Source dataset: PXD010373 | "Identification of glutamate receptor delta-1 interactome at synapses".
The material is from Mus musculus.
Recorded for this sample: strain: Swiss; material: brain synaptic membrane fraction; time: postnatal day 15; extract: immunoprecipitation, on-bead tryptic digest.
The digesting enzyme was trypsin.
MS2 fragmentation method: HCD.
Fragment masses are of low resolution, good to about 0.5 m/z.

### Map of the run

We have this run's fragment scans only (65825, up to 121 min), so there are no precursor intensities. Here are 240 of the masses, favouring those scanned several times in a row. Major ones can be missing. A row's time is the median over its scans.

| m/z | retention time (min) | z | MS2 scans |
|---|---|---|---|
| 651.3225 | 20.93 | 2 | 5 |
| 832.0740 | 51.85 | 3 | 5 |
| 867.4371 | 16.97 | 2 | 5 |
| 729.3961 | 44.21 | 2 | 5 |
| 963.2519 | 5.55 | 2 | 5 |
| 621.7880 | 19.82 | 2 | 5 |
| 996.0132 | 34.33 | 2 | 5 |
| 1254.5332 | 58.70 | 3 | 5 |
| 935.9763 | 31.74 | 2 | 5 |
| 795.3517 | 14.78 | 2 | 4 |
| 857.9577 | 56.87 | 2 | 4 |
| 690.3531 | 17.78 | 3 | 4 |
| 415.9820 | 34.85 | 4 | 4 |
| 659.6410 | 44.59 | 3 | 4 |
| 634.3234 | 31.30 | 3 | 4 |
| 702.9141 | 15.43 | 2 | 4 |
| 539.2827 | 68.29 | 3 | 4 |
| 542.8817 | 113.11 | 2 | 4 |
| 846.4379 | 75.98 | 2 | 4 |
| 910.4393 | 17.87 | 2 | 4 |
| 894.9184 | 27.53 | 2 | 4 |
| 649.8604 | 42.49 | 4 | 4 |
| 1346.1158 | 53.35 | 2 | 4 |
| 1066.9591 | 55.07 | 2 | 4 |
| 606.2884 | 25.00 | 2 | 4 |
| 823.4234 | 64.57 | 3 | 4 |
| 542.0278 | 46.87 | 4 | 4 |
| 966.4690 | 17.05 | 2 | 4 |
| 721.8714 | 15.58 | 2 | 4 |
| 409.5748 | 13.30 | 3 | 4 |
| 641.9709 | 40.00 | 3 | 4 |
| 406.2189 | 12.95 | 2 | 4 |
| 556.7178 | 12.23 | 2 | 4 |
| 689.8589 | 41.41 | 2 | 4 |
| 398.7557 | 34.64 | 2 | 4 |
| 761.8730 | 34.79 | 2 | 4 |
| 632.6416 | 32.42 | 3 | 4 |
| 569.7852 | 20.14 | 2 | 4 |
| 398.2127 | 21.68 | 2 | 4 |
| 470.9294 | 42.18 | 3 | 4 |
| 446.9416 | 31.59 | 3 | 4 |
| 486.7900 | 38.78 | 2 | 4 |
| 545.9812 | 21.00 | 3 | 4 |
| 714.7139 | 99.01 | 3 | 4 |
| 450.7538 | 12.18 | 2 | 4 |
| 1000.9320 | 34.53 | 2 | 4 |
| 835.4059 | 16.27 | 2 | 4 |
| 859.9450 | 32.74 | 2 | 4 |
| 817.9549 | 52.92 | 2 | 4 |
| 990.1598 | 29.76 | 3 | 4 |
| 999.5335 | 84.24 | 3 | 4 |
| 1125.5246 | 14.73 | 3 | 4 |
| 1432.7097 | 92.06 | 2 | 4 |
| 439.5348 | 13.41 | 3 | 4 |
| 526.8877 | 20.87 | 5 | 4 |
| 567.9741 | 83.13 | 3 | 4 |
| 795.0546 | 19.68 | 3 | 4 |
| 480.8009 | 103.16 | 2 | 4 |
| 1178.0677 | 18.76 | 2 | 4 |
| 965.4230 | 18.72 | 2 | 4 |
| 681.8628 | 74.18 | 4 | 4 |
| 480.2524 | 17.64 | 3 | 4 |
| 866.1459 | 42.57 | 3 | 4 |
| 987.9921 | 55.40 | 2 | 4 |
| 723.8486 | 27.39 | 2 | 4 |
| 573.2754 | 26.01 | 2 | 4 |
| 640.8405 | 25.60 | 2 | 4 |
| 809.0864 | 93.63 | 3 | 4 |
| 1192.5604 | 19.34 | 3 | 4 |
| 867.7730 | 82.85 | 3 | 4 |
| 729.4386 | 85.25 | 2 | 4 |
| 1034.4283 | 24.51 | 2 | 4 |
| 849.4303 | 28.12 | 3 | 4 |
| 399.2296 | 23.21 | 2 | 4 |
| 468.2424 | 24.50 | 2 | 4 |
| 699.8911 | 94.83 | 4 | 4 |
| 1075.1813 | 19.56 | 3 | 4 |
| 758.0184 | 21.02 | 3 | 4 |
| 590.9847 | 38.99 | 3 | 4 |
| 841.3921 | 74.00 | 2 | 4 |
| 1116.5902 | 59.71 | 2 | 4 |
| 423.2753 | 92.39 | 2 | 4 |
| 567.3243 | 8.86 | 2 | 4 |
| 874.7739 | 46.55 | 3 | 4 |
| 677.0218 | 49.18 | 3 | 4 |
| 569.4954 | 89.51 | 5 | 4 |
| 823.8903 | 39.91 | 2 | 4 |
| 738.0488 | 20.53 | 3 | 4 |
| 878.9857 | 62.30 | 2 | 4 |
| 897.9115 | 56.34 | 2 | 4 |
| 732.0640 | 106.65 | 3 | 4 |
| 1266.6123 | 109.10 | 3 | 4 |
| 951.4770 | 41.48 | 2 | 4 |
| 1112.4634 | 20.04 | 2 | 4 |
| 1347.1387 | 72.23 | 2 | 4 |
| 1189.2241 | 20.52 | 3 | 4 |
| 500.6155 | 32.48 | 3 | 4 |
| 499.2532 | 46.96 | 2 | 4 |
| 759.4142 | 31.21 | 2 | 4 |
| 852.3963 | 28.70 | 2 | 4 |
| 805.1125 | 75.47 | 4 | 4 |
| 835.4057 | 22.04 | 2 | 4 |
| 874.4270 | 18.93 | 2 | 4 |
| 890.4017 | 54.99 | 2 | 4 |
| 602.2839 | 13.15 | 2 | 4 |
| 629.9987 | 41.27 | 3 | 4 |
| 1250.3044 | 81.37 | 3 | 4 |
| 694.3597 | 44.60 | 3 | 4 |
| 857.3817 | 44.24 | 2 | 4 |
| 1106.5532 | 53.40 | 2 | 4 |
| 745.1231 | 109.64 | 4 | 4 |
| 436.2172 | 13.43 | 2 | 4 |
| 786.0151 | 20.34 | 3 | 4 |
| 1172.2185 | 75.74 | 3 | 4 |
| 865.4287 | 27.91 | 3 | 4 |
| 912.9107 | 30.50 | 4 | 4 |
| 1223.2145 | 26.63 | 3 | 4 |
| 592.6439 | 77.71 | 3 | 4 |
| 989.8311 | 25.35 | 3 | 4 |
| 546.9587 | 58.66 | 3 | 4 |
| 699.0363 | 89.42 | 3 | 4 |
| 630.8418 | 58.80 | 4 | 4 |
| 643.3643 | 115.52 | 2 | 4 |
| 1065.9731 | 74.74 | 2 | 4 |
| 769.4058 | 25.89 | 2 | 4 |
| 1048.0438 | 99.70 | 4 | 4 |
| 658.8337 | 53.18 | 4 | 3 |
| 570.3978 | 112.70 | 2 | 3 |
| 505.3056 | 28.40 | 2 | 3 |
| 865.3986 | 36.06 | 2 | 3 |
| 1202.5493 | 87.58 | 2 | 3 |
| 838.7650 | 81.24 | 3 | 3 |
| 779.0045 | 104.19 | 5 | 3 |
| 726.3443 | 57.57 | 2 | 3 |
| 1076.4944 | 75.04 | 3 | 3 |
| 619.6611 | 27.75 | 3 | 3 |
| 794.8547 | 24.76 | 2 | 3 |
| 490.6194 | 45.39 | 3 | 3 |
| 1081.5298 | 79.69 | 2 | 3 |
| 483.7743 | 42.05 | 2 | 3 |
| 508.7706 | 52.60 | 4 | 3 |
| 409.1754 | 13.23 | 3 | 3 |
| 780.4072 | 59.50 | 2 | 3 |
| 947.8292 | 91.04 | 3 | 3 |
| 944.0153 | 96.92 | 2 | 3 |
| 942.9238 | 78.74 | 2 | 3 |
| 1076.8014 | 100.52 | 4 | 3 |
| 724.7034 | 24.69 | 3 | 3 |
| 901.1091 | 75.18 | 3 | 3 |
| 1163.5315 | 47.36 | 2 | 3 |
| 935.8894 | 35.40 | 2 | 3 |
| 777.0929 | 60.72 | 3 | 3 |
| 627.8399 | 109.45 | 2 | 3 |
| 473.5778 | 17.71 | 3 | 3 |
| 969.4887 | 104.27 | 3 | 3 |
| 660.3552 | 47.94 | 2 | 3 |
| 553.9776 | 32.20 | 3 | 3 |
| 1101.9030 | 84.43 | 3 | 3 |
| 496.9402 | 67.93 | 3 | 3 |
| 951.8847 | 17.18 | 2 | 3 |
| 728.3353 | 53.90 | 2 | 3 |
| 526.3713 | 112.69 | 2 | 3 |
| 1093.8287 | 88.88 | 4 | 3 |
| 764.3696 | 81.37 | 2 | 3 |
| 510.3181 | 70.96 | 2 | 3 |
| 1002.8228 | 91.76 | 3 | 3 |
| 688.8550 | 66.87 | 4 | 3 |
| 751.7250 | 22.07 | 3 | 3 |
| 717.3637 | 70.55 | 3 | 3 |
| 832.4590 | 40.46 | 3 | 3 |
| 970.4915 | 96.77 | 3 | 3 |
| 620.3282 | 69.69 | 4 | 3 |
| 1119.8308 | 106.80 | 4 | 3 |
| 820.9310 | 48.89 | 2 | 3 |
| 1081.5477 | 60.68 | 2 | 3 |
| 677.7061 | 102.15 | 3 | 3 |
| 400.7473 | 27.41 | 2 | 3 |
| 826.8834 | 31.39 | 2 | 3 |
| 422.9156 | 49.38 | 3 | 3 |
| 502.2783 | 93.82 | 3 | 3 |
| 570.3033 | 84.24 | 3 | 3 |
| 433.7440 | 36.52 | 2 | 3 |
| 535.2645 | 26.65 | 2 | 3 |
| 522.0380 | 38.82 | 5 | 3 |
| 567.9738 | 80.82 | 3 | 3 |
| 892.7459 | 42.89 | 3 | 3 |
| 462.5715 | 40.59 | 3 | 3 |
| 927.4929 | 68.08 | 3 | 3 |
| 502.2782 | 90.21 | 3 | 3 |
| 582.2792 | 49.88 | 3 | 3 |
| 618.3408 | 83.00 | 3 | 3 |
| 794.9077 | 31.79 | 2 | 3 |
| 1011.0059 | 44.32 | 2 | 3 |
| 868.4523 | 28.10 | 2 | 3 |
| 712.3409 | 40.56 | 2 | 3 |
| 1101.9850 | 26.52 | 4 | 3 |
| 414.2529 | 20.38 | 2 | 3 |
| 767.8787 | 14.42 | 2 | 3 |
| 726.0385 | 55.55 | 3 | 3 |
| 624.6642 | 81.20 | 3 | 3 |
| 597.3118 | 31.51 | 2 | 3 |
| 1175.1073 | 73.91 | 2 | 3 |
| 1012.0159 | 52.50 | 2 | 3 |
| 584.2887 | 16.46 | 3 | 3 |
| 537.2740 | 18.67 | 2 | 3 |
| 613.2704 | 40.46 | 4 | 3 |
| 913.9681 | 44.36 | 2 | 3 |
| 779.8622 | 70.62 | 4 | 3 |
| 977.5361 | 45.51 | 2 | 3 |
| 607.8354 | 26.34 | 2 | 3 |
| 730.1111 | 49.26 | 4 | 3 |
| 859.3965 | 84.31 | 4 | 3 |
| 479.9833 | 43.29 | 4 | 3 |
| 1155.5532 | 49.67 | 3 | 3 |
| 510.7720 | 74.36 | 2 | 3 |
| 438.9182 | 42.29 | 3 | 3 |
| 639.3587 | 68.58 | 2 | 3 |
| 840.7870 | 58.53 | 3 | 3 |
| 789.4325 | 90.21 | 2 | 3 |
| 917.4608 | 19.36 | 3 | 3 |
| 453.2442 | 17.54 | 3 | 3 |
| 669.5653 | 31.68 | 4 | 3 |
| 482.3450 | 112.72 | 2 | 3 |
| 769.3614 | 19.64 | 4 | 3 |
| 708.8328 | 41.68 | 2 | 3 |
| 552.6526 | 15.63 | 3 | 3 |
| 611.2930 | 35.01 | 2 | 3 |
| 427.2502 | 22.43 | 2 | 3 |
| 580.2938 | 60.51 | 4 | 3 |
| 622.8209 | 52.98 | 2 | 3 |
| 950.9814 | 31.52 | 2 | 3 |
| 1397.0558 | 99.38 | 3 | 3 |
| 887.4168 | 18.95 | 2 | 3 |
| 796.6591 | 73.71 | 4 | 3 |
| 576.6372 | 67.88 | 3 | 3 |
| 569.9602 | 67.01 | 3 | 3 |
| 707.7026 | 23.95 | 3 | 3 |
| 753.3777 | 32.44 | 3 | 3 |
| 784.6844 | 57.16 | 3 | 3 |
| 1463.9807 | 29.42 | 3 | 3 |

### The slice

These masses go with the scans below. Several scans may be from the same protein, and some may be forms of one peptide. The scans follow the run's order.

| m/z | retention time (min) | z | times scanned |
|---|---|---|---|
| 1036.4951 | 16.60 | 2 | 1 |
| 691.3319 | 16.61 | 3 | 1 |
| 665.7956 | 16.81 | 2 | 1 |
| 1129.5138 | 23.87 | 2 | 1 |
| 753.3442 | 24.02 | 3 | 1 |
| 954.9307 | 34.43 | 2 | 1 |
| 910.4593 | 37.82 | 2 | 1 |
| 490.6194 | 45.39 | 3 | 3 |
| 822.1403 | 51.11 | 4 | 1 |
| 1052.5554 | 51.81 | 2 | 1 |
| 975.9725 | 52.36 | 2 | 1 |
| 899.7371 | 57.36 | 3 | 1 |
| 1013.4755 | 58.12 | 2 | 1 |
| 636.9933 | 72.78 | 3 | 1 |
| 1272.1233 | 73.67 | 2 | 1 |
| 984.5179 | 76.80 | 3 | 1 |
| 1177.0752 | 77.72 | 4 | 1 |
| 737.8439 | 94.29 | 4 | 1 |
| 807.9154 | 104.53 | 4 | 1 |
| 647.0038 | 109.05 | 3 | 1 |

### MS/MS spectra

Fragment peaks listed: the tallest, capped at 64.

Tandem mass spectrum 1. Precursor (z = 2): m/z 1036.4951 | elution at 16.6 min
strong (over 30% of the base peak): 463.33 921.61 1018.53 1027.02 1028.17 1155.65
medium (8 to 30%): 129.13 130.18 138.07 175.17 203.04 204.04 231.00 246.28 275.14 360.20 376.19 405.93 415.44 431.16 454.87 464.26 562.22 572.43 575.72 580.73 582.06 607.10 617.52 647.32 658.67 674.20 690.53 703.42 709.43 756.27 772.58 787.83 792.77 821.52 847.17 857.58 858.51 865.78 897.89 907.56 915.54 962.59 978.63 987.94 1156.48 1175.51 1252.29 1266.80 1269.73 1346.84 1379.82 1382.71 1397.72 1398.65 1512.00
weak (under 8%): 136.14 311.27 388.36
Best candidate: TEEAMLNQHSQLQVSSNR (confident)
Identified fragments:
mz,ion
175.17,y1+
376.19,y3+
463.33,y4+
1018.53,y9+
1155.65,y10+
1397.72,y12+
821.52,y14++
921.61,y16++
231.00,b2+
360.20,b3+
431.16,b4+
1382.71,b12+
136.14,y2-H2O++
203.04,a2+
647.32,a6+
562.22,b5+ or y5+
690.53,y12-H2O++ or y6+
1027.02,precursor-H2O++
464.26,y4+ M+1
1156.48,y10+ M+1
1398.65,y12+ M+1

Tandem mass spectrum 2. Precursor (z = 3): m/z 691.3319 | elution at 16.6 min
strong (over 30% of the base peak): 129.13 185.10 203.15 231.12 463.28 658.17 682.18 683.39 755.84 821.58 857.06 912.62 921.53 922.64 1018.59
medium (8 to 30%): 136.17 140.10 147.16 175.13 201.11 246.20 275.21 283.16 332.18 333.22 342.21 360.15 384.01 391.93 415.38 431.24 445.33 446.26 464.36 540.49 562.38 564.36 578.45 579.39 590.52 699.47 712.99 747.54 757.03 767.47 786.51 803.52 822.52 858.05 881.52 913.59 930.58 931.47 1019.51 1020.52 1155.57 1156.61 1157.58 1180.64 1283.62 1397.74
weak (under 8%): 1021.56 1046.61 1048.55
The same neutral mass as scan 1, in a different charge state and at about the same time. Shared peaks include that scan's b4+, y1+, y4+, y9+, y10+, y12+, y14++ and y16++.
Best candidate: TEEAMLNQHSQLQVSSNR (confident)
Identified fragments:
mz,ion
175.13,y1+
463.28,y4+
562.38,y5+
803.52,y7+
931.47,y8+
1018.59,y9+
1155.57,y10+
578.45,y10++
1283.62,y11+
1397.74,y12+
699.47,y12++
821.58,y14++
857.06,y15++
921.53,y16++
231.12,b2+
360.15,b3+
431.24,b4+
445.33,y4-H2O+
446.26,y4-NH3+
786.51,y7-NH3+
912.62,y16-H2O++
342.21,b3-H2O+
203.15,a2+
332.18,a3+
755.84,b13++ or y13++
464.36,y4+ M+1
1019.51,y9+ M+1
1156.61,y10+ M+1

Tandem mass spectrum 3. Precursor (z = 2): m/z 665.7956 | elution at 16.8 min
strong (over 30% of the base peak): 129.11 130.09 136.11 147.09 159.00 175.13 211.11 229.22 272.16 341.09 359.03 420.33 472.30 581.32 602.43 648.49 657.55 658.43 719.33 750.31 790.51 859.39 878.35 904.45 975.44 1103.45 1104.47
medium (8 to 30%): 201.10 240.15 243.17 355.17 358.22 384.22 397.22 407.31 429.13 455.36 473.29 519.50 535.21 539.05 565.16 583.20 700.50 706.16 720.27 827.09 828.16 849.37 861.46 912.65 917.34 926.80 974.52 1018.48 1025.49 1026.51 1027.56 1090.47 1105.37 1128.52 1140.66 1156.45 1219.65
Best candidate: AREDYDQFMR (confident)
Identified fragments:
mz,ion
175.13,y1+
581.32,y4+
859.39,y6+
974.52,y7+
1103.45,y8+
472.30,b4+
750.31,b6+
878.35,b7+
1025.49,b8+
1156.45,b9+
211.11,b2-NH3+
1128.52,a9+
136.11,immonium Y
473.29,b4+ M+1
1026.51,b8+ M+1
1104.47,y8+ M+1

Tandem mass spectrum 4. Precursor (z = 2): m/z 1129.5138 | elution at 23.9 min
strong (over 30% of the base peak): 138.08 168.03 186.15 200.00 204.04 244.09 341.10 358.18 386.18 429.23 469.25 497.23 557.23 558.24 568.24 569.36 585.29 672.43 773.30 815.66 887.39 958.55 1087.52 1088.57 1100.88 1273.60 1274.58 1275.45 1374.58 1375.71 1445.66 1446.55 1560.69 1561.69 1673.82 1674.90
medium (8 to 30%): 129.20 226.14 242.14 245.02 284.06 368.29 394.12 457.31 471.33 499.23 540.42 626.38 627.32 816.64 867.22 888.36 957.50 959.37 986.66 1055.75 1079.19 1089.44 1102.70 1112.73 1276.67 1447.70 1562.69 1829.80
Best candidate: AQGGDGVLDATGEEANTNAENPK (confident)
Identified fragments:
mz,ion
244.09,y2+
358.18,y3+
672.43,y6+
773.30,y7+
887.39,y8+
958.55,y9+
1087.52,y10+
1273.60,y12+
1374.58,y13+
1445.66,y14+
1560.69,y15+
1673.82,y16+
1829.80,y18+
200.00,b2+
429.23,b5+
585.29,b7+
129.20,y1-H2O+
226.14,y2-H2O+
568.24,b7-NH3+
557.23,a7+
957.50,a11+
469.25,b6-NH3+ or y4-H2O+
888.36,y8+ M+1
959.37,y9+ M+1
1274.58,y12+ M+1
1375.71,y13+ M+1
1446.55,y14+ M+1
1561.69,y15+ M+1
1674.90,y16+ M+1

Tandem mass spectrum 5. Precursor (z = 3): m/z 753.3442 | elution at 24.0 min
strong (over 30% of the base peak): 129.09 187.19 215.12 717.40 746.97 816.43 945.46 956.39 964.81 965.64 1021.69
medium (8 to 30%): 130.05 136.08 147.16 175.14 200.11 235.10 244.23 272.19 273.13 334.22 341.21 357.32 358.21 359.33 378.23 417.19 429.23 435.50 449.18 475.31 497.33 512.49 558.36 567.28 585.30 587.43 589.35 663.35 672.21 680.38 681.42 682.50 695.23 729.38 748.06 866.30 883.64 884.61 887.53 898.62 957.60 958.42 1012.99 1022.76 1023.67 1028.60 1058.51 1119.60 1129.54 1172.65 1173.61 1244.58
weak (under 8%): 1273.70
The same neutral mass as scan 4, at another charge and at about the same time. Recurring here: scan 4's b2+, b5+, b7+, y2+, y3+, y6+, y8+ and y12+.
Best candidate: AQGGDGVLDATGEEANTNAENPK (confident)
Identified fragments:
mz,ion
147.16,y1+
244.23,y2+
358.21,y3+
558.36,y5+
672.21,y6+
887.53,y8+
1273.70,y12+
200.11,b2+
429.23,b5+
215.12,b5++
585.30,b7+
884.61,b10+
341.21,y3-NH3+
567.28,b7-H2O+
680.38,b8-H2O+
129.09,y1-H2O+ or b3++

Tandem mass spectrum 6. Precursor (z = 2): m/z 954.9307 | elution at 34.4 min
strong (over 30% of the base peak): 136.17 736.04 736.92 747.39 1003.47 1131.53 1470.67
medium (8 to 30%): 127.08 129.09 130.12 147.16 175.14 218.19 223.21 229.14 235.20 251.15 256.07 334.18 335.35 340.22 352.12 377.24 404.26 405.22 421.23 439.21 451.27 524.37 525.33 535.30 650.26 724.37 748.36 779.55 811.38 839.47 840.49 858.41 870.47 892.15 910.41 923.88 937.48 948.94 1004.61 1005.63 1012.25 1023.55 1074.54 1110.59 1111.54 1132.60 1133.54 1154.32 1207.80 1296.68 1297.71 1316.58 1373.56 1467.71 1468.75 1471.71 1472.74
Best candidate: TSYSPGGQGAGAQPDMWAK (confident)
Identified fragments:
mz,ion
147.16,y1+
218.19,y2+
404.26,y3+
535.30,y4+
747.39,y6+
1003.47,y9+
1074.54,y10+
1131.53,y11+
1316.58,y13+
1373.56,y14+
1470.67,y15+
736.04,y15++
779.55,y16++
352.12,b3+
439.21,b4+
129.09,y1-H2O+
858.41,y7-NH3+
334.18,b3-H2O+
421.23,b4-H2O+
650.26,b7+ or y5+
136.17,immonium Y
405.22,y3+ M+1
748.36,y6+ M+1
1004.61,y9+ M+1
1132.60,y11+ M+1
1471.71,y15+ M+1

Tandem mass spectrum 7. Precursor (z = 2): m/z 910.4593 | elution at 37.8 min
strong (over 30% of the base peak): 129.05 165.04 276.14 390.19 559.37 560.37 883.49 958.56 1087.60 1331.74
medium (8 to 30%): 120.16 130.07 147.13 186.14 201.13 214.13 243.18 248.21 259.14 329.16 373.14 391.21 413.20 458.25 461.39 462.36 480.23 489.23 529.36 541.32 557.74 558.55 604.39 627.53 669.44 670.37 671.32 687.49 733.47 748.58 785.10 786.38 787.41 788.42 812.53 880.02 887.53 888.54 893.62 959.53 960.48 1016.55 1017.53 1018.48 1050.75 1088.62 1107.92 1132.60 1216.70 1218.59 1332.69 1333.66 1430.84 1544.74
Best candidate: FQNVDEAETVQPTLTK (confident)
Identified fragments:
mz,ion
147.13,y1+
248.21,y2+
559.37,y5+
687.49,y6+
887.53,y8+
1016.55,y9+
1087.60,y10+
1216.70,y11+
1331.74,y12+
1430.84,y13+
1544.74,y14+
276.14,b2+
390.19,b3+
489.23,b4+
604.39,b5+
733.47,b6+
129.05,y1-H2O+
541.32,y5-H2O+
669.44,y6-H2O+
670.37,y6-NH3+
259.14,b2-NH3+
373.14,b3-NH3+
786.38,b7-H2O+
391.21,b3+ M+1
560.37,y5+ M+1
888.54,y8+ M+1
1017.53,y9+ M+1
1088.62,y10+ M+1
1332.69,y12+ M+1

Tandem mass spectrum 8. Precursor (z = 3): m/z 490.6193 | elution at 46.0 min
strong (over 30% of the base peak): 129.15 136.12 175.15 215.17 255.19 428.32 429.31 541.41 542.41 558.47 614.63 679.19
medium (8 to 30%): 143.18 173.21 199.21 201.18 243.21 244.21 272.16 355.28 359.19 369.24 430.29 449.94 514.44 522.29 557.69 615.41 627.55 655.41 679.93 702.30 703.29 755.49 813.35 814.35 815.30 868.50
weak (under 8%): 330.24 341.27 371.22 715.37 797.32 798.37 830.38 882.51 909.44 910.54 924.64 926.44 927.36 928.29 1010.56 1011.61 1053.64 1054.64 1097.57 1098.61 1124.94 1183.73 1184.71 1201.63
Best candidate: LTIVNSSVLDRPR (confident)
Identified fragments:
mz,ion
175.15,y1+
272.16,y2+
428.32,y3+
755.49,y6+
679.19,y12++
215.17,b2+
541.41,b5+
715.37,b7+
814.35,b8+
255.19,y2-NH3+
369.24,y6-H2O++
910.54,b9-NH3+
522.29,y9++ or b10++
815.30,b8+ M+1

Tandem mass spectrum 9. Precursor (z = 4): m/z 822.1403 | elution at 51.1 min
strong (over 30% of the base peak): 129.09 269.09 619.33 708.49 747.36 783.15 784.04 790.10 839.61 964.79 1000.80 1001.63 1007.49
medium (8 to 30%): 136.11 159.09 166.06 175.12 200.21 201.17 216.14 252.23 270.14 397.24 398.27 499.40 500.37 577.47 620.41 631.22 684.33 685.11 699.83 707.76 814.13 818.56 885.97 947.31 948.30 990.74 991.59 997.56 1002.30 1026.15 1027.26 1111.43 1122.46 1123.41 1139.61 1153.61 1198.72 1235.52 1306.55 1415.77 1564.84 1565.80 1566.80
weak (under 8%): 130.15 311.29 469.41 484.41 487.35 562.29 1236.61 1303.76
Best candidate: MHQSFDFDGGIASSKLPGQEGVHIQPMSER (confident)
Identified fragments:
mz,ion
175.12,y1+
619.33,y5+
747.36,y6+
997.56,y8+
499.40,y8++
1153.61,y10+
577.47,y10++
1564.84,y14+
783.15,y14++
839.61,y15++
947.31,y17++
990.74,y18++
1026.15,y19++
1111.43,y21++
1139.61,y22++
885.97,y25+++
269.09,b2+
397.24,b3+
484.41,b4+
631.22,b5+
1122.46,b10+
1235.52,b11+
1306.55,b12+
398.27,b3+ M+1
1123.41,b10+ M+1
1236.61,b11+ M+1

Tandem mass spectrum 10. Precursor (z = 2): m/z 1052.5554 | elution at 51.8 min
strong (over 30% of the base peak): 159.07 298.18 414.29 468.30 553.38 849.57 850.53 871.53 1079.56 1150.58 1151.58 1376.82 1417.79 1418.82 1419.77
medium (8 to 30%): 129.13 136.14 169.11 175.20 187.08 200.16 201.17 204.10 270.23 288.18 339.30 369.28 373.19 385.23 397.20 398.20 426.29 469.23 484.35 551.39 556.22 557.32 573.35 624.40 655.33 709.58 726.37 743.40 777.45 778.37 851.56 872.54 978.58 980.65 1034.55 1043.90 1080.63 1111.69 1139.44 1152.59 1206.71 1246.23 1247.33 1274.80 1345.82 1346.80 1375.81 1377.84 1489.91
Best candidate: SISVGENPGLATEPQAPAPIR (confident)
Identified fragments:
mz,ion
175.20,y1+
385.23,y3+
553.38,y5+
624.40,y6+
849.57,y8+
978.58,y9+
1079.56,y10+
1150.58,y11+
1417.79,y14+
709.58,y14++
201.17,b2+
573.35,b6+
369.28,b4-H2O+
426.29,b5-H2O+
270.23,y2-H2O+ or b3-H2O+
288.18,b3+ or y2+
1043.90,precursor-H2O++
850.53,y8+ M+1
1080.63,y10+ M+1
1151.58,y11+ M+1
1418.82,y14+ M+1

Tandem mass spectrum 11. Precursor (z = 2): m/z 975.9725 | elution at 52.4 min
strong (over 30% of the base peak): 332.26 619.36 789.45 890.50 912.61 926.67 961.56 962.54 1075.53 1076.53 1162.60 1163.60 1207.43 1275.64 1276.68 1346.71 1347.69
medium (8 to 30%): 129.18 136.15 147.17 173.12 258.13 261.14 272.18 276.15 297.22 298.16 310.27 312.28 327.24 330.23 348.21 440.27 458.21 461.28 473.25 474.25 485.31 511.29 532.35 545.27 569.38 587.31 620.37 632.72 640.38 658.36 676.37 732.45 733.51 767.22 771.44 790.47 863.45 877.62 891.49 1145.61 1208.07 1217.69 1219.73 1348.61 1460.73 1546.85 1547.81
Best candidate: GSMESLALSNATGLSAEGGAK (confident)
Identified fragments:
mz,ion
147.17,y1+
332.26,y4+
461.28,y5+
532.35,y6+
619.36,y7+
732.45,y8+
890.50,y10+
961.56,y11+
1075.53,y12+
1162.60,y13+
1275.64,y14+
1346.71,y15+
1546.85,y17+
276.15,b3+
676.37,b7+
1219.73,b13+
129.18,y1-H2O+
258.13,b3-H2O+
474.25,b5-H2O+
587.31,b6-H2O+
658.36,b7-H2O+
771.44,b8-H2O+ or y9-H2O+
789.45,y9+ or b8+
1145.61,y13-NH3+ or b12-NH3+
620.37,y7+ M+1
891.49,y10+ M+1
1163.60,y13+ M+1
1547.81,y17+ M+1

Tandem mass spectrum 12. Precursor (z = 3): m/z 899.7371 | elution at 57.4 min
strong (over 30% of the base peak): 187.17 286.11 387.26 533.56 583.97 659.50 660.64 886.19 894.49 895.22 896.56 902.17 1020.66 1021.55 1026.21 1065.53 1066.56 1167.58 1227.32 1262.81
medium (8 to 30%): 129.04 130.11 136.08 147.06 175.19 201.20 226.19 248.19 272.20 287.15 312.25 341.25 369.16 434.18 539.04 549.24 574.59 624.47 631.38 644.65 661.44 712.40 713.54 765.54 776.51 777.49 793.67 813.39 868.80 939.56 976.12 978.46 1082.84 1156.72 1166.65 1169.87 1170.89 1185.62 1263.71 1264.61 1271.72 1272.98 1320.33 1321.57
Best candidate: no reliable match

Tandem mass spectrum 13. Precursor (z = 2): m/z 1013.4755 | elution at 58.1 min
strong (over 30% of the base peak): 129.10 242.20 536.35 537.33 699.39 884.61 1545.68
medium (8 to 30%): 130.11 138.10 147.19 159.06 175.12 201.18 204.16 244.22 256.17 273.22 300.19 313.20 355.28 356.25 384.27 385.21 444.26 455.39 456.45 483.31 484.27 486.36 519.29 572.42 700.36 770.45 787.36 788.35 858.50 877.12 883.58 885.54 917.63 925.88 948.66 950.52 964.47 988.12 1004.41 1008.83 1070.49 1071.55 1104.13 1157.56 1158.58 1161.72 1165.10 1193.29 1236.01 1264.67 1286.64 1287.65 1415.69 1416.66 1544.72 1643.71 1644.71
Best candidate: unassigned

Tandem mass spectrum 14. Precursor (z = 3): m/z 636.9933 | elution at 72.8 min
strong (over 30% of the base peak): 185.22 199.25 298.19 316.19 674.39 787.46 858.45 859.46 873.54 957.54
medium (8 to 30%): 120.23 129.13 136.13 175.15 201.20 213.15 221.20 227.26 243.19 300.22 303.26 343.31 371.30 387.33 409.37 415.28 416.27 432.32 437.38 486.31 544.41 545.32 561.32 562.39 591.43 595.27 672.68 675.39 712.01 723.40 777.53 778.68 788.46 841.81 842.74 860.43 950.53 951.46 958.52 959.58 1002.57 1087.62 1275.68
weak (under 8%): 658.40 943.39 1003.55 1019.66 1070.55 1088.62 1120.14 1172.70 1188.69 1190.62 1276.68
Best candidate: ILEMFSTHNLQSVFSR (confident)
Identified fragments:
mz,ion
175.15,y1+
409.37,y3+
595.27,y5+
298.19,y5++
723.40,y6+
950.53,y8+
1087.62,y9+
544.41,y9++
1188.69,y10+
1275.68,y11+
712.01,y12++
777.53,y13++
841.81,y14++
227.26,b2+
1070.55,y9-NH3+
199.25,a2+
120.23,immonium F
951.46,y8+ M+1
1088.62,y9+ M+1
1276.68,y11+ M+1

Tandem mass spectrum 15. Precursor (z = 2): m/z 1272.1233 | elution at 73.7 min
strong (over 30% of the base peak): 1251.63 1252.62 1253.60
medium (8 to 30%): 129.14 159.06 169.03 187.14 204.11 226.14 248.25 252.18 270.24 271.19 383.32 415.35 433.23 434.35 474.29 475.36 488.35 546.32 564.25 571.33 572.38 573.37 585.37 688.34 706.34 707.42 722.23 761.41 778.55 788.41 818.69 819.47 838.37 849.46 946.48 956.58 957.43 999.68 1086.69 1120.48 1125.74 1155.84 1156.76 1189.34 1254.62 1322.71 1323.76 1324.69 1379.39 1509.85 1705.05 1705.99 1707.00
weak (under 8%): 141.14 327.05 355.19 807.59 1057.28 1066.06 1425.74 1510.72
Best candidate: no peptide assigned

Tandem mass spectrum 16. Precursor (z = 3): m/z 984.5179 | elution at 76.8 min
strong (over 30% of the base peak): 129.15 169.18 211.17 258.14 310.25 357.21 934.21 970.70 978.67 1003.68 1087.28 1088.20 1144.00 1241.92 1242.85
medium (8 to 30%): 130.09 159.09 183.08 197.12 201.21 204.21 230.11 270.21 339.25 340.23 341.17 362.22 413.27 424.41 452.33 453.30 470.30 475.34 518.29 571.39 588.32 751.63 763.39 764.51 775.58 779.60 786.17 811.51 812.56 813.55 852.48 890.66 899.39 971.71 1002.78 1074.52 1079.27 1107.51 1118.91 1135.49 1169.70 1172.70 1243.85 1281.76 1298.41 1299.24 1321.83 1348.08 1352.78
Best candidate: QEVLPVLPAPQKESAEQEGFADILSQK (fairly confident)
Identified fragments:
mz,ion
362.22,y3+
475.34,y4+
588.32,y5+
1107.51,y10+
890.66,y16++
1087.28,y20++
1144.00,y21++
1241.92,y23++
1298.41,y24++
1348.08,y25++
258.14,b2+
357.21,b3+
470.30,b4+
779.60,b7+
1172.70,b11+
129.15,y1-H2O+
571.39,y5-NH3+
339.25,b3-H2O+
452.33,b4-H2O+
230.11,a2+

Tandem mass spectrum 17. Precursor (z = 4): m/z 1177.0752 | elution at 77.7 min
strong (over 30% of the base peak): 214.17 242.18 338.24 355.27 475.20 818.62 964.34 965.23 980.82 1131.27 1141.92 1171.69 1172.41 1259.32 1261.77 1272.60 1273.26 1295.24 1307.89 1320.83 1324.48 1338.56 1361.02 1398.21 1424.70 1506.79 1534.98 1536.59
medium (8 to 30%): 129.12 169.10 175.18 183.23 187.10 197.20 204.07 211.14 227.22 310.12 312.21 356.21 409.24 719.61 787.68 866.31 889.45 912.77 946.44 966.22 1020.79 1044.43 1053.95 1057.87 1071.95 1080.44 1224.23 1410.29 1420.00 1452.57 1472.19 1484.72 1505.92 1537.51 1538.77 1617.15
Best candidate: no reliable match

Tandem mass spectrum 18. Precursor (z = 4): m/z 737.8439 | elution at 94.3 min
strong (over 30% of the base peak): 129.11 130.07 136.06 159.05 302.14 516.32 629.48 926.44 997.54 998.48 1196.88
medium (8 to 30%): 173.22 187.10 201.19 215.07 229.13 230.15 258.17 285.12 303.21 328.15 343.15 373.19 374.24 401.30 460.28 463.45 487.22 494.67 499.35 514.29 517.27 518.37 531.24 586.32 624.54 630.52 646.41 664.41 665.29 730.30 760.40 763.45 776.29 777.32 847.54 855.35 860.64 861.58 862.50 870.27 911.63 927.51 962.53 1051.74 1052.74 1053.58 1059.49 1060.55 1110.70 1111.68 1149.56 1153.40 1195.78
Best candidate: WDAWSSLGDMTKEEAMIAYVEEMKK (confident)
Identified fragments:
mz,ion
664.41,y5+
763.45,y6+
926.44,y7+
997.54,y8+
499.35,y8++
1110.70,y9+
1195.78,y21++
302.14,b2+
373.19,b3+
1149.56,b10+
129.11,y1-H2O+
130.07,y1-NH3+
258.17,y2-NH3+
531.24,a4+
646.41,b5+ or y5-H2O+
136.06,immonium Y
159.05,immonium W
927.51,y7+ M+1
998.48,y8+ M+1
1111.68,y9+ M+1

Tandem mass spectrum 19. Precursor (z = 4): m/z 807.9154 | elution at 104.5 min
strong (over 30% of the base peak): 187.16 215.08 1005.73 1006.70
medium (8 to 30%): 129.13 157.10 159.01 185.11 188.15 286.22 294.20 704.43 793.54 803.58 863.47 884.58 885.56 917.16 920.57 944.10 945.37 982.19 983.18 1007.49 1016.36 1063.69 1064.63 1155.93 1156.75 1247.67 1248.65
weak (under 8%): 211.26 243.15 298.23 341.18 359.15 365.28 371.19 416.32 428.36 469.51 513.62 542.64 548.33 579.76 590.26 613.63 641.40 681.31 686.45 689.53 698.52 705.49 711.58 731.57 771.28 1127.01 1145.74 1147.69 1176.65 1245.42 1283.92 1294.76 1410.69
Best candidate: TIALNQVEDVRTVLEHYALEDDPLEAFK (confident)
Identified fragments:
mz,ion
294.20,y2+
365.28,y3+
704.43,y6+
1063.69,y9+
1176.65,y10+
1247.67,y11+
1410.69,y12+
945.37,y16++
1245.42,y21++
1294.76,y22++
863.47,y22+++
982.19,y25+++
1005.73,y26+++
215.08,b2+
286.22,b3+
641.40,b6+
129.13,y1-H2O+
686.45,y6-H2O+
1064.63,y18-H2O++
187.16,a2+
803.58,precursor-H2O++++
705.49,y6+ M+1
1248.65,y11+ M+1

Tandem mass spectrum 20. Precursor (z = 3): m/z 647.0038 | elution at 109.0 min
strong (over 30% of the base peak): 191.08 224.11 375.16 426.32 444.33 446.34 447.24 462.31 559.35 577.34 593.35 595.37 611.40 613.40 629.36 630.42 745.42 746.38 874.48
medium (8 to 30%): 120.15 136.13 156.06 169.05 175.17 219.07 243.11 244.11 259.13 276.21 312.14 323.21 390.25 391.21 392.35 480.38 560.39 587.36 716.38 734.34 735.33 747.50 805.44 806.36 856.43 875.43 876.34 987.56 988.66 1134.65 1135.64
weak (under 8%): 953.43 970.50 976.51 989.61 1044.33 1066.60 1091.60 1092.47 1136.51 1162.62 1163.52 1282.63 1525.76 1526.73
Best candidate: AFPVDQFFLEDALAVTR (confident)
Identified fragments:
mz,ion
175.17,y1+
276.21,y2+
375.16,y3+
446.34,y4+
224.11,y4++
559.35,y5+
630.42,y6+
745.42,y7+
874.48,y8+
987.56,y9+
1134.65,y10+
219.07,b2+
805.44,b7+
259.13,y2-NH3+
613.40,y6-NH3+
856.43,y8-H2O+
970.50,y9-NH3+
191.08,a2+
120.15,immonium F
447.24,y4+ M+1
560.39,y5+ M+1
875.43,y8+ M+1

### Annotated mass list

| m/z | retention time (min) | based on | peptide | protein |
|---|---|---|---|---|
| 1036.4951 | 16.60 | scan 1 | TEEAMLNQHSQLQVSSNR | Prickle2 |
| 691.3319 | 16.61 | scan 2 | TEEAMLNQHSQLQVSSNR | Prickle2 |
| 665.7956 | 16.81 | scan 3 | AREDYDQFMR | Prickle2 |
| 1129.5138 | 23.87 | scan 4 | AQGGDGVLDATGEEANTNAENPK | Dhx57 |
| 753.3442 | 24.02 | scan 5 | AQGGDGVLDATGEEANTNAENPK | Dhx57 |
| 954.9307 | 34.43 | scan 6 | TSYSPGGQGAGAQPDMWAK | Prickle2 |
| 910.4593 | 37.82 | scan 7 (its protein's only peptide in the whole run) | FQNVDEAETVQPTLTK | Rpgrip1l (rests on one peptide) |
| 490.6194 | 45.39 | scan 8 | LTIVNSSVLDRPR | Sorl1 |
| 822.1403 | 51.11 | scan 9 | MHQSFDFDGGIASSKLPGQEGVHIQPMSER | Prickle2 |
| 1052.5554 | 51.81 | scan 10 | SISVGENPGLATEPQAPAPIR | Mapkbp1 |
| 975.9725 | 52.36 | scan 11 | GSMESLALSNATGLSAEGGAK | Prickle2 |
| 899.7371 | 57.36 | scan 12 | no label | - |
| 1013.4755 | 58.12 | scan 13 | no label | - |
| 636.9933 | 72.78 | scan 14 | ILEMFSTHNLQSVFSR | Dhx57 |
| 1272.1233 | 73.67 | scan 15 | no label | - |
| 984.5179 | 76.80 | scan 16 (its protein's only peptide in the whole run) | QEVLPVLPAPQKESAEQEGFADILSQK | Man1b1 (rests on one peptide) |
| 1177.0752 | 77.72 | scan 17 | no label | - |
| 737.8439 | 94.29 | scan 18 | WDAWSSLGDMTKEEAMIAYVEEMKK | Acbd5 |
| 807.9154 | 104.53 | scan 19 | TIALNQVEDVRTVLEHYALEDDPLEAFK | Timm50 |
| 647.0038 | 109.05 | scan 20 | AFPVDQFFLEDALAVTR | Dhx57 |

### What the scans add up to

- Scans 1, 2, 3, 6, 9 and 11: 5 peptides of Prickle-like protein 2 (Prickle2, Q80Y24). These scans cover residues 347-364, 426-444, 543-563, 640-669 and 720-729 of its 845 residues.
- Scans 4, 5, 14 and 20: 3 peptides of Putative ATP-dependent RNA helicase DHX57 (Dhx57, Q6P5D3). These scans cover residues 725-741, 1010-1025 and 1191-1213 of its 1388 residues.